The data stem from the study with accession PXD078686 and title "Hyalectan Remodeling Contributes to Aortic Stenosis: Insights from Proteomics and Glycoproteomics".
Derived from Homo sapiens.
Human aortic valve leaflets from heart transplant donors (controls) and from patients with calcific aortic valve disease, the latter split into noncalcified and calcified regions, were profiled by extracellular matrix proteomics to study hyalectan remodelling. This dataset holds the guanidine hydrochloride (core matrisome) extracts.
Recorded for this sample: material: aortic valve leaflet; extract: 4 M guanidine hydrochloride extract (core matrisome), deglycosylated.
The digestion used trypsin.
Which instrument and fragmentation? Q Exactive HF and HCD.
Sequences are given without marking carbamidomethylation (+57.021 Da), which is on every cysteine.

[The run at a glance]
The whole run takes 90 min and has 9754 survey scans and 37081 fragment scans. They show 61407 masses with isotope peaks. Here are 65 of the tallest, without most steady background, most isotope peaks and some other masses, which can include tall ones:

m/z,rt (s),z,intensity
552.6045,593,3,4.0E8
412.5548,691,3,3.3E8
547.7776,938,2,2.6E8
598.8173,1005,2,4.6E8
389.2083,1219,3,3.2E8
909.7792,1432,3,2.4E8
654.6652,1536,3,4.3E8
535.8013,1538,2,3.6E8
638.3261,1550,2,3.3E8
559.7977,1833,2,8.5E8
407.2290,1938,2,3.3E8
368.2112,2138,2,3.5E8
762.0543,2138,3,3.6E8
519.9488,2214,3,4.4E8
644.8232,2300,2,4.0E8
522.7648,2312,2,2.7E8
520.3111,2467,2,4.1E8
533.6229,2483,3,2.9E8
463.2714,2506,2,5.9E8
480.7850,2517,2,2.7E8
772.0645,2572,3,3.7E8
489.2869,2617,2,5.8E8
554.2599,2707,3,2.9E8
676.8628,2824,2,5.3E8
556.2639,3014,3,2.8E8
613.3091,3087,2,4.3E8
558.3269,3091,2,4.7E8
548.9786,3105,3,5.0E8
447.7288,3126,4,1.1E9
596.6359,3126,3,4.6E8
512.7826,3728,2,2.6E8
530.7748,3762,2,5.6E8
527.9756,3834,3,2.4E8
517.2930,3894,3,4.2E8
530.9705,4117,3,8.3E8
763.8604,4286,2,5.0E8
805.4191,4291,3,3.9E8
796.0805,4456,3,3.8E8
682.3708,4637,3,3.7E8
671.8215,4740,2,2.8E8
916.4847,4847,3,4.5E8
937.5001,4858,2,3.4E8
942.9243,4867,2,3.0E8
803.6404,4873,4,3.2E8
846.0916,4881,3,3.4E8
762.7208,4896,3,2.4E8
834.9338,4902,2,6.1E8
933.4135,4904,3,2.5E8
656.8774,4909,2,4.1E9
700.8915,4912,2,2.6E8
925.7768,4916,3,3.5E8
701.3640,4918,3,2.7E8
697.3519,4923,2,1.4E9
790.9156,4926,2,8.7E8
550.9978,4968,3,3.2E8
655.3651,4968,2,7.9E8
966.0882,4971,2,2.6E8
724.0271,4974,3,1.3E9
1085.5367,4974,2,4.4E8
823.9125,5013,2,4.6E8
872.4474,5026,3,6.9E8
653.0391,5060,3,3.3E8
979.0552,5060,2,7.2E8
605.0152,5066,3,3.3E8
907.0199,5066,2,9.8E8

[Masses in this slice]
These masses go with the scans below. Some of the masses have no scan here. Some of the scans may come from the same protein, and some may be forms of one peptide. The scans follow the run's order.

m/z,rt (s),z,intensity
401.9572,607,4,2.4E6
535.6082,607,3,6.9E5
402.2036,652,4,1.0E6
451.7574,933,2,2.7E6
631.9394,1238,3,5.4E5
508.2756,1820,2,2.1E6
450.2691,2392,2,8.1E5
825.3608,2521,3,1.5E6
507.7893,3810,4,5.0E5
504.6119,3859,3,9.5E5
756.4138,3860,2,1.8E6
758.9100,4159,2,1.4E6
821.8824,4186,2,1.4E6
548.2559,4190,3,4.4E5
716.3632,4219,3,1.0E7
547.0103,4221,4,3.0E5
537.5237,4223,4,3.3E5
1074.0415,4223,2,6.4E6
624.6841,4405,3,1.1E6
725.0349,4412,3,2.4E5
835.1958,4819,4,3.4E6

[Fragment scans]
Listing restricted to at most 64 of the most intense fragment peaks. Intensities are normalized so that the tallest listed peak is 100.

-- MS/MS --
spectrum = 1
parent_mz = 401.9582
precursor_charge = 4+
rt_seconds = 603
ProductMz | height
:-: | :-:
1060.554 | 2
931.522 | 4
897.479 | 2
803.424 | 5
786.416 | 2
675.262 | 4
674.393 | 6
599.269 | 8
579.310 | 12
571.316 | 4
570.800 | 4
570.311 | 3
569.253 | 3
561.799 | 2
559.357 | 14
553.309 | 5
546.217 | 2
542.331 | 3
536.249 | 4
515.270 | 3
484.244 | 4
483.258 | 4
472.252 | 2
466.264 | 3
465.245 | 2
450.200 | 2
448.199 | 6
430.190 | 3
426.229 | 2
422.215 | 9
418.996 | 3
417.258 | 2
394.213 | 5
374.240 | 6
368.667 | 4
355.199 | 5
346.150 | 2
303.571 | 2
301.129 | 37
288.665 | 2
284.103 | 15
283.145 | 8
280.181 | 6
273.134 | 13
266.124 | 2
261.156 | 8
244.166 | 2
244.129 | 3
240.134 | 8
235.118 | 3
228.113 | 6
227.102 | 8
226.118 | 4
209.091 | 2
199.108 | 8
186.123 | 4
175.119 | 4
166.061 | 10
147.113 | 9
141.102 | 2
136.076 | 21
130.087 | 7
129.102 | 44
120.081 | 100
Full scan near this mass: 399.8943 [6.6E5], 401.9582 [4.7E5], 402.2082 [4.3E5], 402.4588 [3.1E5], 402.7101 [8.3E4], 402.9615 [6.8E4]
Interpreted peaks: 147.113 y1 +K, 261.156 y2 +N, 374.240 y3 +L, 559.357 y5 +GK, 280.181 y5++, 803.424 y7 +ED, 931.522 y8 +K, 466.264 y8++, 1060.554 y9 +E, 579.310 y10++ +P, 448.199 b3 +FYH, 129.102 y1-H2O, 130.087 y1-NH3, 244.129 y2-NH3, 542.331 y5-NH3, 570.311 y10-H2O++, 570.800 y10-NH3++, 430.190 b3-H2O, 283.145 a2, 186.123 int. GK, 199.108 int. PE-CO, 209.091 int. PE-H2O, 227.102 int. PE, 235.118 int. HP, 273.134 int. YH-CO, 301.129 int. YH, 355.199 int. PEK, 484.244 int. PEKE, 599.269 int. PEKED, 120.081 immonium F, 136.076 immonium Y
Call: FYHPEKEDGKLNK
Match confidence: 99%
Source protein: Complement C3 (C3, P01024)

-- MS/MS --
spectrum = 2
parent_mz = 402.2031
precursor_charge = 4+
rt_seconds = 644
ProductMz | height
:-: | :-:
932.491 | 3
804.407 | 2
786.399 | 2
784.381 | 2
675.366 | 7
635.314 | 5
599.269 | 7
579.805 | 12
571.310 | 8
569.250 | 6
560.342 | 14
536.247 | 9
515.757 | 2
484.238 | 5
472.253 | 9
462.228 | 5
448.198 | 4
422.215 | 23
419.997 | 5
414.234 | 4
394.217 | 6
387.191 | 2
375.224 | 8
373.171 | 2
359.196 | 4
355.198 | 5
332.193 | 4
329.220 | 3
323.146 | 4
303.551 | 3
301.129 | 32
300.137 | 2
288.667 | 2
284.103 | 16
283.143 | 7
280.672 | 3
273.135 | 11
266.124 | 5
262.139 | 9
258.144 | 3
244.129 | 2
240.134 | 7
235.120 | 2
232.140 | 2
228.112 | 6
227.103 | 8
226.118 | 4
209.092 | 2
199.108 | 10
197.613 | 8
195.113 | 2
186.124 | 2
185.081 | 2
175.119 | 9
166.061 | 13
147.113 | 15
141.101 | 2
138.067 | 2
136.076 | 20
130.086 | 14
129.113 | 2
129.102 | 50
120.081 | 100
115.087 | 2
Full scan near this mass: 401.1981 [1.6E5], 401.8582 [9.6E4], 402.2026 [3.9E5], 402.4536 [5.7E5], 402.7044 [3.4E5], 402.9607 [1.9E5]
Against scan 1, the neutral mass is about 0.98 Da heavier. Recurring here: scan 1's b3 and y1. Shifted by that mass, divided by the ion's charge: that scan's y2 to 262.139, y3 to 375.224, y5 to 560.342, y5++ to 280.672, y7 to 804.407.
Interpreted peaks: 147.113 y1 +K, 262.139 y2 +N[Deamidated], 375.224 y3 +L, 560.342 y5 +GK, 280.672 y5++, 675.366 y6 +D, 804.407 y7 +E, 579.805 y10++ +PEK, 448.198 b3 +FYH, 129.102 y1-H2O, 130.086 y1-NH3, 244.129 y2-H2O, 786.399 y7-H2O, 784.381 b6-H2O, 283.143 a2, 186.124 int. GK, 199.108 int. PE-CO, 209.092 int. PE-H2O, 227.103 int. PE, 235.120 int. HP, 240.134 int. EK-H2O, 258.144 int. EK, 273.135 int. YH-CO, 301.129 int. YH, 355.198 int. PEK, 373.171 int. KED, 414.234 int. DGKL, 484.238 int. PEKE, 599.269 int. PEKED, 120.081 immonium F, 136.076 immonium Y
Call: FYHPEKEDGKLN[Deamidated]K
Match confidence: 99%
Source protein: Complement C3 (C3, P01024)

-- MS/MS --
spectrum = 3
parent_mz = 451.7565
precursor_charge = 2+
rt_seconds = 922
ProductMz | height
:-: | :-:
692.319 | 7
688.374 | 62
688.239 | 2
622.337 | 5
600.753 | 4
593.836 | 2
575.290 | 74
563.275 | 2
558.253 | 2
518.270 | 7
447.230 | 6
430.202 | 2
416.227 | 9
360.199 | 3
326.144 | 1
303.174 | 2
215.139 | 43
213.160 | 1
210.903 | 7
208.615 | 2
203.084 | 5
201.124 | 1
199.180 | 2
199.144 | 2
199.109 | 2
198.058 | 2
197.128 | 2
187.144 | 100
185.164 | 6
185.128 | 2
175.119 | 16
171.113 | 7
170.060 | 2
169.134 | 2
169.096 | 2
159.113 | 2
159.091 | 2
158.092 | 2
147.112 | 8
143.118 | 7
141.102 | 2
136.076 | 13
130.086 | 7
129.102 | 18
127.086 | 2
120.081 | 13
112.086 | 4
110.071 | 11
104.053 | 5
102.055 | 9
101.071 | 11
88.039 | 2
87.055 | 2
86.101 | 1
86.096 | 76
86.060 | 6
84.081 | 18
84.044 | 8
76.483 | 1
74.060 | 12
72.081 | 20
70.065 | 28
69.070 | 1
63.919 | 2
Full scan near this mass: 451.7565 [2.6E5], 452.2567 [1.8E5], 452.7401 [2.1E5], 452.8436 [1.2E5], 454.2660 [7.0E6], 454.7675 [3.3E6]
Interpreted peaks: 175.119 y1 +R, 303.174 y2 +Q, 360.199 y3 +G, 447.230 y4 +S, 518.270 y5 +A, 575.290 y6 +G, 688.374 y7 +I, 215.139 b2 +TL, 158.092 y1-NH3, 430.202 y4-NH3, 197.128 b2-H2O, 74.060 a1, 187.144 a2, 143.118 int. IG-CO, 171.113 int. IG, 84.044 immonium Q-NH3, 86.096 immonium L/I, 101.071 immonium Q, 112.086 immonium R-NH3
Call: TLIGASGQR
Match confidence: 99%
Source protein: Complement C3 (C3, P01024)

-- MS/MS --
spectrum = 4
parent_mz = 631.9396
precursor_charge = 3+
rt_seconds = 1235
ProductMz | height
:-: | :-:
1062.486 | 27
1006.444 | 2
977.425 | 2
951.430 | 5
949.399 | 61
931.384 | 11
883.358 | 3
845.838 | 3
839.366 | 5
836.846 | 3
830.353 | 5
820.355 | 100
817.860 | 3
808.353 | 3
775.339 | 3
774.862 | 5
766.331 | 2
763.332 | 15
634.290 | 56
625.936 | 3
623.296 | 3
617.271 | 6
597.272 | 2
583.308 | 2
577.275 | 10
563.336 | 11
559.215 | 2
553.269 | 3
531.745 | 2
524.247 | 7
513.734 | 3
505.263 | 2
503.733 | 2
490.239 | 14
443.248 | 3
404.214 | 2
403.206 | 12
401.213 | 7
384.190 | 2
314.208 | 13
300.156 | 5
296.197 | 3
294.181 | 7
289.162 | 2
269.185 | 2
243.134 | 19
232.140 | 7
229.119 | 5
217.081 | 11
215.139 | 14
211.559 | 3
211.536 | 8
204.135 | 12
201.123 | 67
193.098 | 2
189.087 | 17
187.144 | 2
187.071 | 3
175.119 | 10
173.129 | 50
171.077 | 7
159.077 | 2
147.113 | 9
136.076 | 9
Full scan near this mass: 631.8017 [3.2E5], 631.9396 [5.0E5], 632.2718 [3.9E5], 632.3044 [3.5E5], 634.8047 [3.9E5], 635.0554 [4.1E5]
Interpreted peaks: none
Call: no peptide assigned

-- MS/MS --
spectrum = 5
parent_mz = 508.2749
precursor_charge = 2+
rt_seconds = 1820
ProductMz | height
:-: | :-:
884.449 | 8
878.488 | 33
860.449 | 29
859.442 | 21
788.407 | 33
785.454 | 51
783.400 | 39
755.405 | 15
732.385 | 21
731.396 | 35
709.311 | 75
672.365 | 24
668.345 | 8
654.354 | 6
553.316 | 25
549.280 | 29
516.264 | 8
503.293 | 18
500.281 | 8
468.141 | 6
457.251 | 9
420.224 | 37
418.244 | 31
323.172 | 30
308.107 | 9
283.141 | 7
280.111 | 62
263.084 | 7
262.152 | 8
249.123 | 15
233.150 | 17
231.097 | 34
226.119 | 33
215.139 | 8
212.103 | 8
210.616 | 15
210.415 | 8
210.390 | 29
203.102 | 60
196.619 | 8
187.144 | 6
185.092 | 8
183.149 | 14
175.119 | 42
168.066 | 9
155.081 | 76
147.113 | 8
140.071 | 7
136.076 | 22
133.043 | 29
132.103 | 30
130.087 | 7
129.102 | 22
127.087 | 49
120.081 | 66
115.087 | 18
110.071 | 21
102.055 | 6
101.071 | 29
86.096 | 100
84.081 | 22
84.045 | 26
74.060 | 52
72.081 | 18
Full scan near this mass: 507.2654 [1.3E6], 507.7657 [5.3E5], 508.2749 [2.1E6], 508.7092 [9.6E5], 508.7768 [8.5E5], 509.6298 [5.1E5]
Interpreted peaks: 132.103 y1 +L, 233.150 y2 +T, 516.264 y5 +PGE, 672.365 y6 +R, 785.454 y7 +L, 231.097 b2 +TE, 500.281 b4 +LR, 654.354 b6 +PG, 783.400 b7 +E, 884.449 b8 +T, 215.139 y2-H2O, 74.060 a1, 203.102 a2, 755.405 a7, 84.045 immonium E-H2O, 86.096 immonium L/I, 102.055 immonium E
Call: TELRPGETL
Match confidence: 99%
Source protein: Complement C3 (C3, P01024)

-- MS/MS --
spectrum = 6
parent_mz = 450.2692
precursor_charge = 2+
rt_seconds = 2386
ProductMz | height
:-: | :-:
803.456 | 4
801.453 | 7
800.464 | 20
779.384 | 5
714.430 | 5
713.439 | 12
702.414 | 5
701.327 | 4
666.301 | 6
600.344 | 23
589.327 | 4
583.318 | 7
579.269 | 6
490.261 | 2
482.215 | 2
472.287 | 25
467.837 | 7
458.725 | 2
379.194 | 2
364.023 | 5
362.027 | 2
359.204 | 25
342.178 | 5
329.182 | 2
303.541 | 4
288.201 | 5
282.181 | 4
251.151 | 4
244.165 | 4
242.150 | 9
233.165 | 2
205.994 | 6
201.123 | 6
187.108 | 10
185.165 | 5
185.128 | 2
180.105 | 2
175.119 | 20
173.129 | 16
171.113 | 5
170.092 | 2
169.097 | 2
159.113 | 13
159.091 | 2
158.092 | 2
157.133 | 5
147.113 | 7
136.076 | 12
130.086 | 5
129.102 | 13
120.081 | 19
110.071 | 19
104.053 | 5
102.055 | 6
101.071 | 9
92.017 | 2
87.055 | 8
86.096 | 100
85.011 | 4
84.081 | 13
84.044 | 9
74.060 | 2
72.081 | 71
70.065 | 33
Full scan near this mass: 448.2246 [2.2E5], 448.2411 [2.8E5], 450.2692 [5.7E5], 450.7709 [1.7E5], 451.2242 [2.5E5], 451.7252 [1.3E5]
Interpreted peaks: 175.119 y1 +R, 359.204 y3 +PS, 472.287 y4 +L, 600.344 y5 +Q, 800.464 y7 +SI, 187.108 b2 +VS, 158.092 y1-NH3, 342.178 y3-NH3, 583.318 y5-NH3, 169.097 b2-H2O, 282.181 b3-H2O, 159.113 a2, 173.129 int. SI-CO, 201.123 int. SI, 242.150 int. IQ, 329.182 int. SIQ, 70.065 immonium P, 72.081 immonium V, 84.044 immonium Q-NH3, 86.096 immonium L/I, 101.071 immonium Q
Call: VSIQLPSR
Match confidence: 50%
Runners-up: VSLQLPSR (50%)
Source protein: Complement C3 (C3, P01024)

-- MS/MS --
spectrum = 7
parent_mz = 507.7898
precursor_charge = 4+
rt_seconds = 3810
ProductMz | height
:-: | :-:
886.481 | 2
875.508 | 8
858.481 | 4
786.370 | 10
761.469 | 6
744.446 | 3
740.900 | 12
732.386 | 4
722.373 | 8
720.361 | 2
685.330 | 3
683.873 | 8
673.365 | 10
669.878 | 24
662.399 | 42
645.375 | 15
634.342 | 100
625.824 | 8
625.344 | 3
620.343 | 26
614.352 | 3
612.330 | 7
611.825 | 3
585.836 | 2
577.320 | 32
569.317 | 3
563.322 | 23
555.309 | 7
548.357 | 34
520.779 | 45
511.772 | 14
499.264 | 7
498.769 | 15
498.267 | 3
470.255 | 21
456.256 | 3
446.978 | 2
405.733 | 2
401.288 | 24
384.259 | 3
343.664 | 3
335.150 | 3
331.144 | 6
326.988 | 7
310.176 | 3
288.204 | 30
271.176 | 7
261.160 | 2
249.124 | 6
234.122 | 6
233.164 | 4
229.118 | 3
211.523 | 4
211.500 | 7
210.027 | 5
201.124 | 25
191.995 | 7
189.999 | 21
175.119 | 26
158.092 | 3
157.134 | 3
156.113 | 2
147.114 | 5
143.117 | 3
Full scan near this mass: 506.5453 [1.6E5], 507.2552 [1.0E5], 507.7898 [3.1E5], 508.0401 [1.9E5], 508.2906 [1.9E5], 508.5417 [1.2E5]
Interpreted peaks: 175.119 y1 +R, 288.204 y2 +L, 401.288 y3 +L, 548.357 y4 +F, 662.399 y5 +N, 761.469 y6 +V, 875.508 y7 +N, 405.733 b7++, 470.255 b8++ +E, 520.779 b9++ +T, 577.320 b10++ +L, 634.342 b11++ +N, 683.873 b12++ +V, 456.256 b12+++, 740.900 b13++ +N, 158.092 y1-NH3, 271.176 y2-NH3, 384.259 y3-NH3, 645.375 y5-NH3, 744.446 y6-NH3, 858.481 y7-NH3, 511.772 b9-H2O++, 625.824 b11-NH3++, 732.386 b13-NH3++, 233.164 int. FL-CO, 261.160 int. FL
Call: RTELRPGETLNVNFLLR
Match confidence: 99%
Source protein: Complement C3 (C3, P01024)

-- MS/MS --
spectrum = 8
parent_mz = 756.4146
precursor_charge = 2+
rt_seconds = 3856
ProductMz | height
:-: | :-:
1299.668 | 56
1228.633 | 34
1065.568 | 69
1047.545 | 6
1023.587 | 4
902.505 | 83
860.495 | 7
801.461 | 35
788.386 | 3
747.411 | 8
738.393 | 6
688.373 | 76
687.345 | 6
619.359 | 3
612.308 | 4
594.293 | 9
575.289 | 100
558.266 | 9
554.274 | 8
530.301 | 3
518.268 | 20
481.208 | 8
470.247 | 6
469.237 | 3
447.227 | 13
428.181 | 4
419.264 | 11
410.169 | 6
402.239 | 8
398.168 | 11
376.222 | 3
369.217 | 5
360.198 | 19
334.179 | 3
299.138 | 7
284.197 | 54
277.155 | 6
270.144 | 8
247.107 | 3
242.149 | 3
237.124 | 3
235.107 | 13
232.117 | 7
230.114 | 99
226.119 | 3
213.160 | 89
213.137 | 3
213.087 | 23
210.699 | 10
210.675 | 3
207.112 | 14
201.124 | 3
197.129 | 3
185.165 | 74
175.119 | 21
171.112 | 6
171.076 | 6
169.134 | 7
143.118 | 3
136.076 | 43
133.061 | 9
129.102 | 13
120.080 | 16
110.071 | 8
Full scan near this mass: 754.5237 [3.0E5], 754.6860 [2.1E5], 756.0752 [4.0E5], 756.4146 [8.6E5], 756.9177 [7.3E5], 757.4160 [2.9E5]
Compared with scan 3, the neutral mass is about 609.32 Da heavier. The peaks in common include scan 3's y1, y3, y4, y5, y6 and y7.
Interpreted peaks: 175.119 y1 +R, 360.198 y3 +GQ, 447.227 y4 +S, 518.268 y5 +A, 575.289 y6 +G, 688.373 y7 +I, 801.461 y8 +L, 902.505 y9 +T, 1065.568 y10 +Y, 1228.633 y11 +Y, 1299.668 y12 +A, 213.160 b2 +LV, 284.197 b3 +A, 558.266 y6-NH3, 185.165 a2, 747.411 precursor-H2O++, 143.118 int. VA-CO, 171.112 int. VA, 207.112 int. AY-CO, 235.107 int. AY, 242.149 int. IGA, 334.179 int. VAY, 398.168 int. AYY, 410.169 int. YYT-H2O, 428.181 int. YYT, 136.076 immonium Y
Call: LVAYYTLIGASGQR
Match confidence: 99%
Source protein: Complement C3 (C3, P01024)

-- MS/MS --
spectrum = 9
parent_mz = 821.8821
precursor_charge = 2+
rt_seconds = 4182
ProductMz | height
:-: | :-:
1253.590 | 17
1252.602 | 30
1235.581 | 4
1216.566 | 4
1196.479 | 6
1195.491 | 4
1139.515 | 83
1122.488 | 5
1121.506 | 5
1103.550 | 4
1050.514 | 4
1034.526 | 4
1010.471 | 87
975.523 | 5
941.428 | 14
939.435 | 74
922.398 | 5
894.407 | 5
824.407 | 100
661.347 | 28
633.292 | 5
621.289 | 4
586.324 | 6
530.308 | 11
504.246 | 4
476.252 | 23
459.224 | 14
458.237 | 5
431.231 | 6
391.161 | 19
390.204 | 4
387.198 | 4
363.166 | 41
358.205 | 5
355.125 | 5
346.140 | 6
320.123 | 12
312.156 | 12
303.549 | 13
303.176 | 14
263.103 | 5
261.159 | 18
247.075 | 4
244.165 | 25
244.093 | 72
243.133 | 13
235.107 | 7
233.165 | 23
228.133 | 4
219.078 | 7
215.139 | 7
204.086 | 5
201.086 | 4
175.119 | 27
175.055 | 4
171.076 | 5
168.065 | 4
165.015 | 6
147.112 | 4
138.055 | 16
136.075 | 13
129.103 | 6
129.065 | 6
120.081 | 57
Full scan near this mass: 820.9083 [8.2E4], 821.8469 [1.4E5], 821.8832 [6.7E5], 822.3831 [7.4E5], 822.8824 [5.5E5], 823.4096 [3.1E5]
Interpreted peaks: 175.119 y1 +R, 303.176 y2 +Q, 530.308 y4 +NL, 661.347 y5 +M, 824.407 y6 +Y, 939.435 y7 +N[Deamidated], 1010.471 y8 +A, 1139.515 y9 +E, 1252.602 y10 +L, 129.065 b2 +AG, 244.093 b3 +D, 391.161 b4 +F, 504.246 b5 +L, 633.292 b6 +E, 922.398 y7-NH3, 1121.506 y9-H2O, 1122.488 y9-NH3, 1235.581 y10-NH3, 363.166 a4, 476.252 a5, 201.086 int. EA, 215.139 int. LE-CO, 228.133 int. NL, 233.165 int. FL-CO, 235.107 int. DF-CO, 243.133 int. LE, 261.159 int. FL, 263.103 int. DF, 320.123 int. GDF, 390.204 int. FLE, 120.081 immonium F, 136.075 immonium Y
Call: AGDFLEAN[Deamidated]YMNLQR
Match confidence: 99%
Source protein: Complement C3 (C3, P01024)

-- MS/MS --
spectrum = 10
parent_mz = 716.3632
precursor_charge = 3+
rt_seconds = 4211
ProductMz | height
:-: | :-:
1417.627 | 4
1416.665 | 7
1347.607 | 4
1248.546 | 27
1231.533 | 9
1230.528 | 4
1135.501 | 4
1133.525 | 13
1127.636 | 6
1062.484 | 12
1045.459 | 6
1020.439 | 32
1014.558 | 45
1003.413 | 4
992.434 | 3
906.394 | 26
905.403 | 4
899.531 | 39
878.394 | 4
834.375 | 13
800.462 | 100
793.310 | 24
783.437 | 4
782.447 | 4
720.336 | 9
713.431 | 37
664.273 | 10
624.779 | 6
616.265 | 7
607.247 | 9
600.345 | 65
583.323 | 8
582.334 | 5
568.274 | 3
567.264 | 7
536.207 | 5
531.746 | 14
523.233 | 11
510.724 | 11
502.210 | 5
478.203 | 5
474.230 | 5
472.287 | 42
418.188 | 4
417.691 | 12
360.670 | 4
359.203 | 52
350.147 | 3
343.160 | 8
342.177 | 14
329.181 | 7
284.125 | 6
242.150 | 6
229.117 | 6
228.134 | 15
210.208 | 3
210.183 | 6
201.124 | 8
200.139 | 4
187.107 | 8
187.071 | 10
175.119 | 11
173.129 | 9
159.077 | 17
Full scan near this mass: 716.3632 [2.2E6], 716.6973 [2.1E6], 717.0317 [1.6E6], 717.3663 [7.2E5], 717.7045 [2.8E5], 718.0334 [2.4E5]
Interpreted peaks: 175.119 y1 +R, 359.203 y3 +PS, 472.287 y4 +L, 600.345 y5 +Q, 713.431 y6 +L, 800.462 y7 +S, 899.531 y8 +V, 1014.558 y9 +D, 1127.636 y10 +L, 187.071 b2 +DA, 284.125 b3 +P, 536.207 b5 +DH, 664.273 b6 +Q, 793.310 b7 +E, 906.394 b8 +L, 1020.439 b9 +N, 510.724 b9++, 1133.525 b10 +L, 567.264 b10++, 1248.546 b11 +D, 624.779 b11++, 1347.607 b12 +V, 342.177 y3-NH3, 228.134 y4-NH3++, 582.334 y5-H2O, 583.323 y5-NH3, 782.447 y7-H2O, 783.437 y7-NH3, 1003.413 b9-NH3, 502.210 b9-NH3++, 1230.528 b11-H2O, 1231.533 b11-NH3, 616.265 b11-NH3++, 1417.627 b13-NH3, 159.077 a2, 878.394 a8, 173.129 int. SL-CO, 187.107 int. VS, 201.124 int. SL, 229.117 int. LD, 242.150 int. LQ, 329.181 int. SLQ, 343.160 int. NLD, 350.147 int. PDH, 478.203 int. PDHQ, 607.247 int. PDHQE, 720.336 int. PDHQEL
Call: DAPDHQELNLDVSLQLPSR
Match confidence: 99%
Source protein: Complement C3 (C3, P01024)

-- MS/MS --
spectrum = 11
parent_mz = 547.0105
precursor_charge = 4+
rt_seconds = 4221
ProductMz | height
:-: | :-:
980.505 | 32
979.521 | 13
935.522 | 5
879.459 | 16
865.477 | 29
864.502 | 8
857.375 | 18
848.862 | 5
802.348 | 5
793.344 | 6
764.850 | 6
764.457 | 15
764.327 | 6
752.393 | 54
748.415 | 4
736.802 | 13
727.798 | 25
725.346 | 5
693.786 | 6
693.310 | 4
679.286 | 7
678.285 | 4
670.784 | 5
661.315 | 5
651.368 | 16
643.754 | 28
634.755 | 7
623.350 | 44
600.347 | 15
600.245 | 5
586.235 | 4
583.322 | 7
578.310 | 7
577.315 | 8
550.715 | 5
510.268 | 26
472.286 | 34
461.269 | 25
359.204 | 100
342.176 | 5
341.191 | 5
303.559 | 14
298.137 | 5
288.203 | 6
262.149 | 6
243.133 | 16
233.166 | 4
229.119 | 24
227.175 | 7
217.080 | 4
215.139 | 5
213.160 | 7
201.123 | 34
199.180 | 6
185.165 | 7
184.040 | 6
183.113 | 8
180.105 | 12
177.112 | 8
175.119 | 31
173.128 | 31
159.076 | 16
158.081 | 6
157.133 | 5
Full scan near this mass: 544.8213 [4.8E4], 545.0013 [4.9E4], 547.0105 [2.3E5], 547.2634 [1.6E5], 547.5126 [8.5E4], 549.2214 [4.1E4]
Interpreted peaks: 175.119 y1 +R, 262.149 y2 +S, 359.204 y3 +P, 180.105 y3++, 472.286 y4 +L, 600.347 y5 +Q, 586.235 b10++, 643.754 b11++ +D, 736.802 b13++ +VS, 793.344 b14++ +L, 857.375 b15++ +Q, 341.191 y3-H2O, 342.176 y3-NH3, 583.322 y5-NH3, 727.798 b13-H2O++, 848.862 b15-NH3++
Call: DAPDHQELNLDVSLQLPSR with a calcium ion in place of two protons (+37.947 Da); the site is not settled
Match confidence: 40%
Source protein: Complement C3 (C3, P01024), if the peptide is right

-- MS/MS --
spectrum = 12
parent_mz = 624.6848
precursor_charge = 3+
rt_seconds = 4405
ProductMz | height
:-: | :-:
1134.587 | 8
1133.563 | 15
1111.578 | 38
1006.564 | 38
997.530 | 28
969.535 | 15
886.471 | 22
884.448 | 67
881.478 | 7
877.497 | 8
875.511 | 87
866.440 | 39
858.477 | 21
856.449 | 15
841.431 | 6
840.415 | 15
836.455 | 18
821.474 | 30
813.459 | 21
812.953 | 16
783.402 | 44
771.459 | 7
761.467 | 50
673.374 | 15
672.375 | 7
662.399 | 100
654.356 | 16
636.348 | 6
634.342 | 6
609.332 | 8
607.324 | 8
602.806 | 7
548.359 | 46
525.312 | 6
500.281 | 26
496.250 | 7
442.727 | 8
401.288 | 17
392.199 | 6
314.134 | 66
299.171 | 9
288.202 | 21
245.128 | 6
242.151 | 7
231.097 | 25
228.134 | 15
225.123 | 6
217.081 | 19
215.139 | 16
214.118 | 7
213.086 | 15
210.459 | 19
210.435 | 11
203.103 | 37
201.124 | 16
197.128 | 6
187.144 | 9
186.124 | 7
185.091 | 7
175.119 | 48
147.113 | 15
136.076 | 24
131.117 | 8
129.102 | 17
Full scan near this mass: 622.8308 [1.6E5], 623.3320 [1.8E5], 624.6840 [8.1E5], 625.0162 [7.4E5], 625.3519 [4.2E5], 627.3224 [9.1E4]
Against scan 7, the neutral mass is about 156.10 Da lighter. Recurring here: scan 7's y1, y2, y3, y4, y5, y6 and y7. Shifted by that mass, divided by the ion's charge: that scan's b8++ to 392.199 (b7++ here), b9++ to 442.727 (b8++ here).
Interpreted peaks: 175.119 y1 +R, 288.202 y2 +L, 401.288 y3 +L, 548.359 y4 +F, 662.399 y5 +N, 761.467 y6 +V, 875.511 y7 +N, 821.474 y14++, 231.097 b2 +TE, 500.281 b4 +LR, 299.171 b5++ +P, 654.356 b6 +G, 783.402 b7 +E, 392.199 b7++, 884.448 b8 +T, 442.727 b8++, 997.530 b9 +L, 1111.578 b10 +N, 858.477 y7-NH3, 812.953 y14-NH3++, 213.086 b2-H2O, 636.348 b6-H2O, 866.440 b8-H2O, 203.103 a2, 856.449 a8, 969.535 a9, 186.124 int. NV-CO, 187.144 int. TL-CO, 197.128 int. TL-H2O, 214.118 int. NV, 215.139 int. TL, 228.134 int. LN, 813.459 y14-NH3++ M+1
Call: TELRPGETLNVNFLLR
Match confidence: 99%
Source protein: Complement C3 (C3, P01024)

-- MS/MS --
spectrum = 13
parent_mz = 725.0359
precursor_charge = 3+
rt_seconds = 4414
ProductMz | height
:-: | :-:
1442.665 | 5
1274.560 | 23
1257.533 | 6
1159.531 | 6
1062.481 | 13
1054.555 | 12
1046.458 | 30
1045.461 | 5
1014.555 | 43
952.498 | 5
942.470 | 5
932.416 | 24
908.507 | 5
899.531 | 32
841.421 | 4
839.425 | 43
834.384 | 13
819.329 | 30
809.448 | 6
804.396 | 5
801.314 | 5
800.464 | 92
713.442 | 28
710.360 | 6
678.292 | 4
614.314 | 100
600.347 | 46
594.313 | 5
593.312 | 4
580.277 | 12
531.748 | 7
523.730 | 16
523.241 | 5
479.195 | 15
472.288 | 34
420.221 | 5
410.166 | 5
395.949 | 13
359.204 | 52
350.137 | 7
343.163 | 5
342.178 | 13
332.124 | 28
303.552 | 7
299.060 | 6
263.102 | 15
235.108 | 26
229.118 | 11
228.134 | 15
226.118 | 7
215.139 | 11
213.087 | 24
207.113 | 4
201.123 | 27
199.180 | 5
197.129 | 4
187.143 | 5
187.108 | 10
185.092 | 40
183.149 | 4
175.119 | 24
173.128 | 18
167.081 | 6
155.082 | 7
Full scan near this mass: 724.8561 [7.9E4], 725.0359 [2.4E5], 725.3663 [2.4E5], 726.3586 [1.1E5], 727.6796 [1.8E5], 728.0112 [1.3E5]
Against scan 10, this peptide measures about 26.02 Da heavier. Shared peaks include scan 10's y1, y3, y4, y5, y7, y8 and y9. Shifted by that mass, divided by the ion's charge: that scan's b2 to 213.087, b7 to 819.329, b8 to 932.416, b9 to 1046.458, b9++ to 523.730.
Interpreted peaks: 175.119 y1 +R, 359.204 y3 +PS, 472.288 y4 +L, 600.347 y5 +Q, 800.464 y7 +SL, 899.531 y8 +V, 1014.555 y9 +D, 213.087 b2 +[Delta:H(2)C(2)]-DA, 819.329 b7, 410.166 b7++, 932.416 b8 +L, 1046.458 b9 +N, 523.730 b9++, 1159.531 b10 +L, 580.277 b10++, 1274.560 b11 +D, 342.178 y3-NH3, 228.134 y4-NH3++, 801.314 b7-H2O, 1257.533 b11-NH3, 1442.665 b13-H2O, 185.092 a2, 173.128 int. SL-CO, 187.108 int. VS, 201.123 int. SL, 229.118 int. LD, 343.163 int. NLD
Call: [Delta:H(2)C(2)]-DAPDHQELNLDVSLQLPSR
Match confidence: 55%
Source protein: Complement C3 (C3, P01024), if the peptide is right

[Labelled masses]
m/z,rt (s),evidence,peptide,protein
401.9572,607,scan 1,FYHPEKEDGKLNK,C3
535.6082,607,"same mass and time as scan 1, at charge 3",FYHPEKEDGKLNK,C3
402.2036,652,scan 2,FYHPEKEDGKLN[Deamidated]K,C3
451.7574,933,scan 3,TLIGASGQR,C3
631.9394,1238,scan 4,unlabelled,-
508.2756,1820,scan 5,TELRPGETL,C3
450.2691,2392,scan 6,VSIQLPSR (I or L uncertain),C3
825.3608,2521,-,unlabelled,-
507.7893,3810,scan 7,RTELRPGETLNVNFLLR,C3
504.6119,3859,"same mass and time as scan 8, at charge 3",LVAYYTLIGASGQR,C3
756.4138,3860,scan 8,LVAYYTLIGASGQR,C3
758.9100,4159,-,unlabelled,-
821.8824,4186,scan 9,AGDFLEAN[Deamidated]YMNLQR,C3
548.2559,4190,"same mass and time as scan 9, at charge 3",AGDFLEAN[Deamidated]YMNLQR,C3
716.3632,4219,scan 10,DAPDHQELNLDVSLQLPSR,C3
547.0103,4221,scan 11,DAPDHQELNLDVSLQLPSR with a calcium ion in place of two protons (+37.947 Da); the site is not settled (only a guess),"C3, if the peptide is right"
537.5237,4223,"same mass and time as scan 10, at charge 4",DAPDHQELNLDVSLQLPSR,C3
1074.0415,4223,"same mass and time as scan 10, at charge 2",DAPDHQELNLDVSLQLPSR,C3
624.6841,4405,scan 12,TELRPGETLNVNFLLR,C3
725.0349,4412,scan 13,[Delta:H(2)C(2)]-DAPDHQELNLDVSLQLPSR (uncertain),"C3, if the peptide is right"
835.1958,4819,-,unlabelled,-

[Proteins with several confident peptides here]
- Scans 1, 2, 3, 5, 6, 7, 8, 9, 10 and 12: 9 peptides of Complement C3 (C3, P01024). These scans cover residues 462-478, 531-544, 1172-1185, 1285-1303 and 1492-1504 of its 1663 residues. Scans 11 and 13 may belong here too.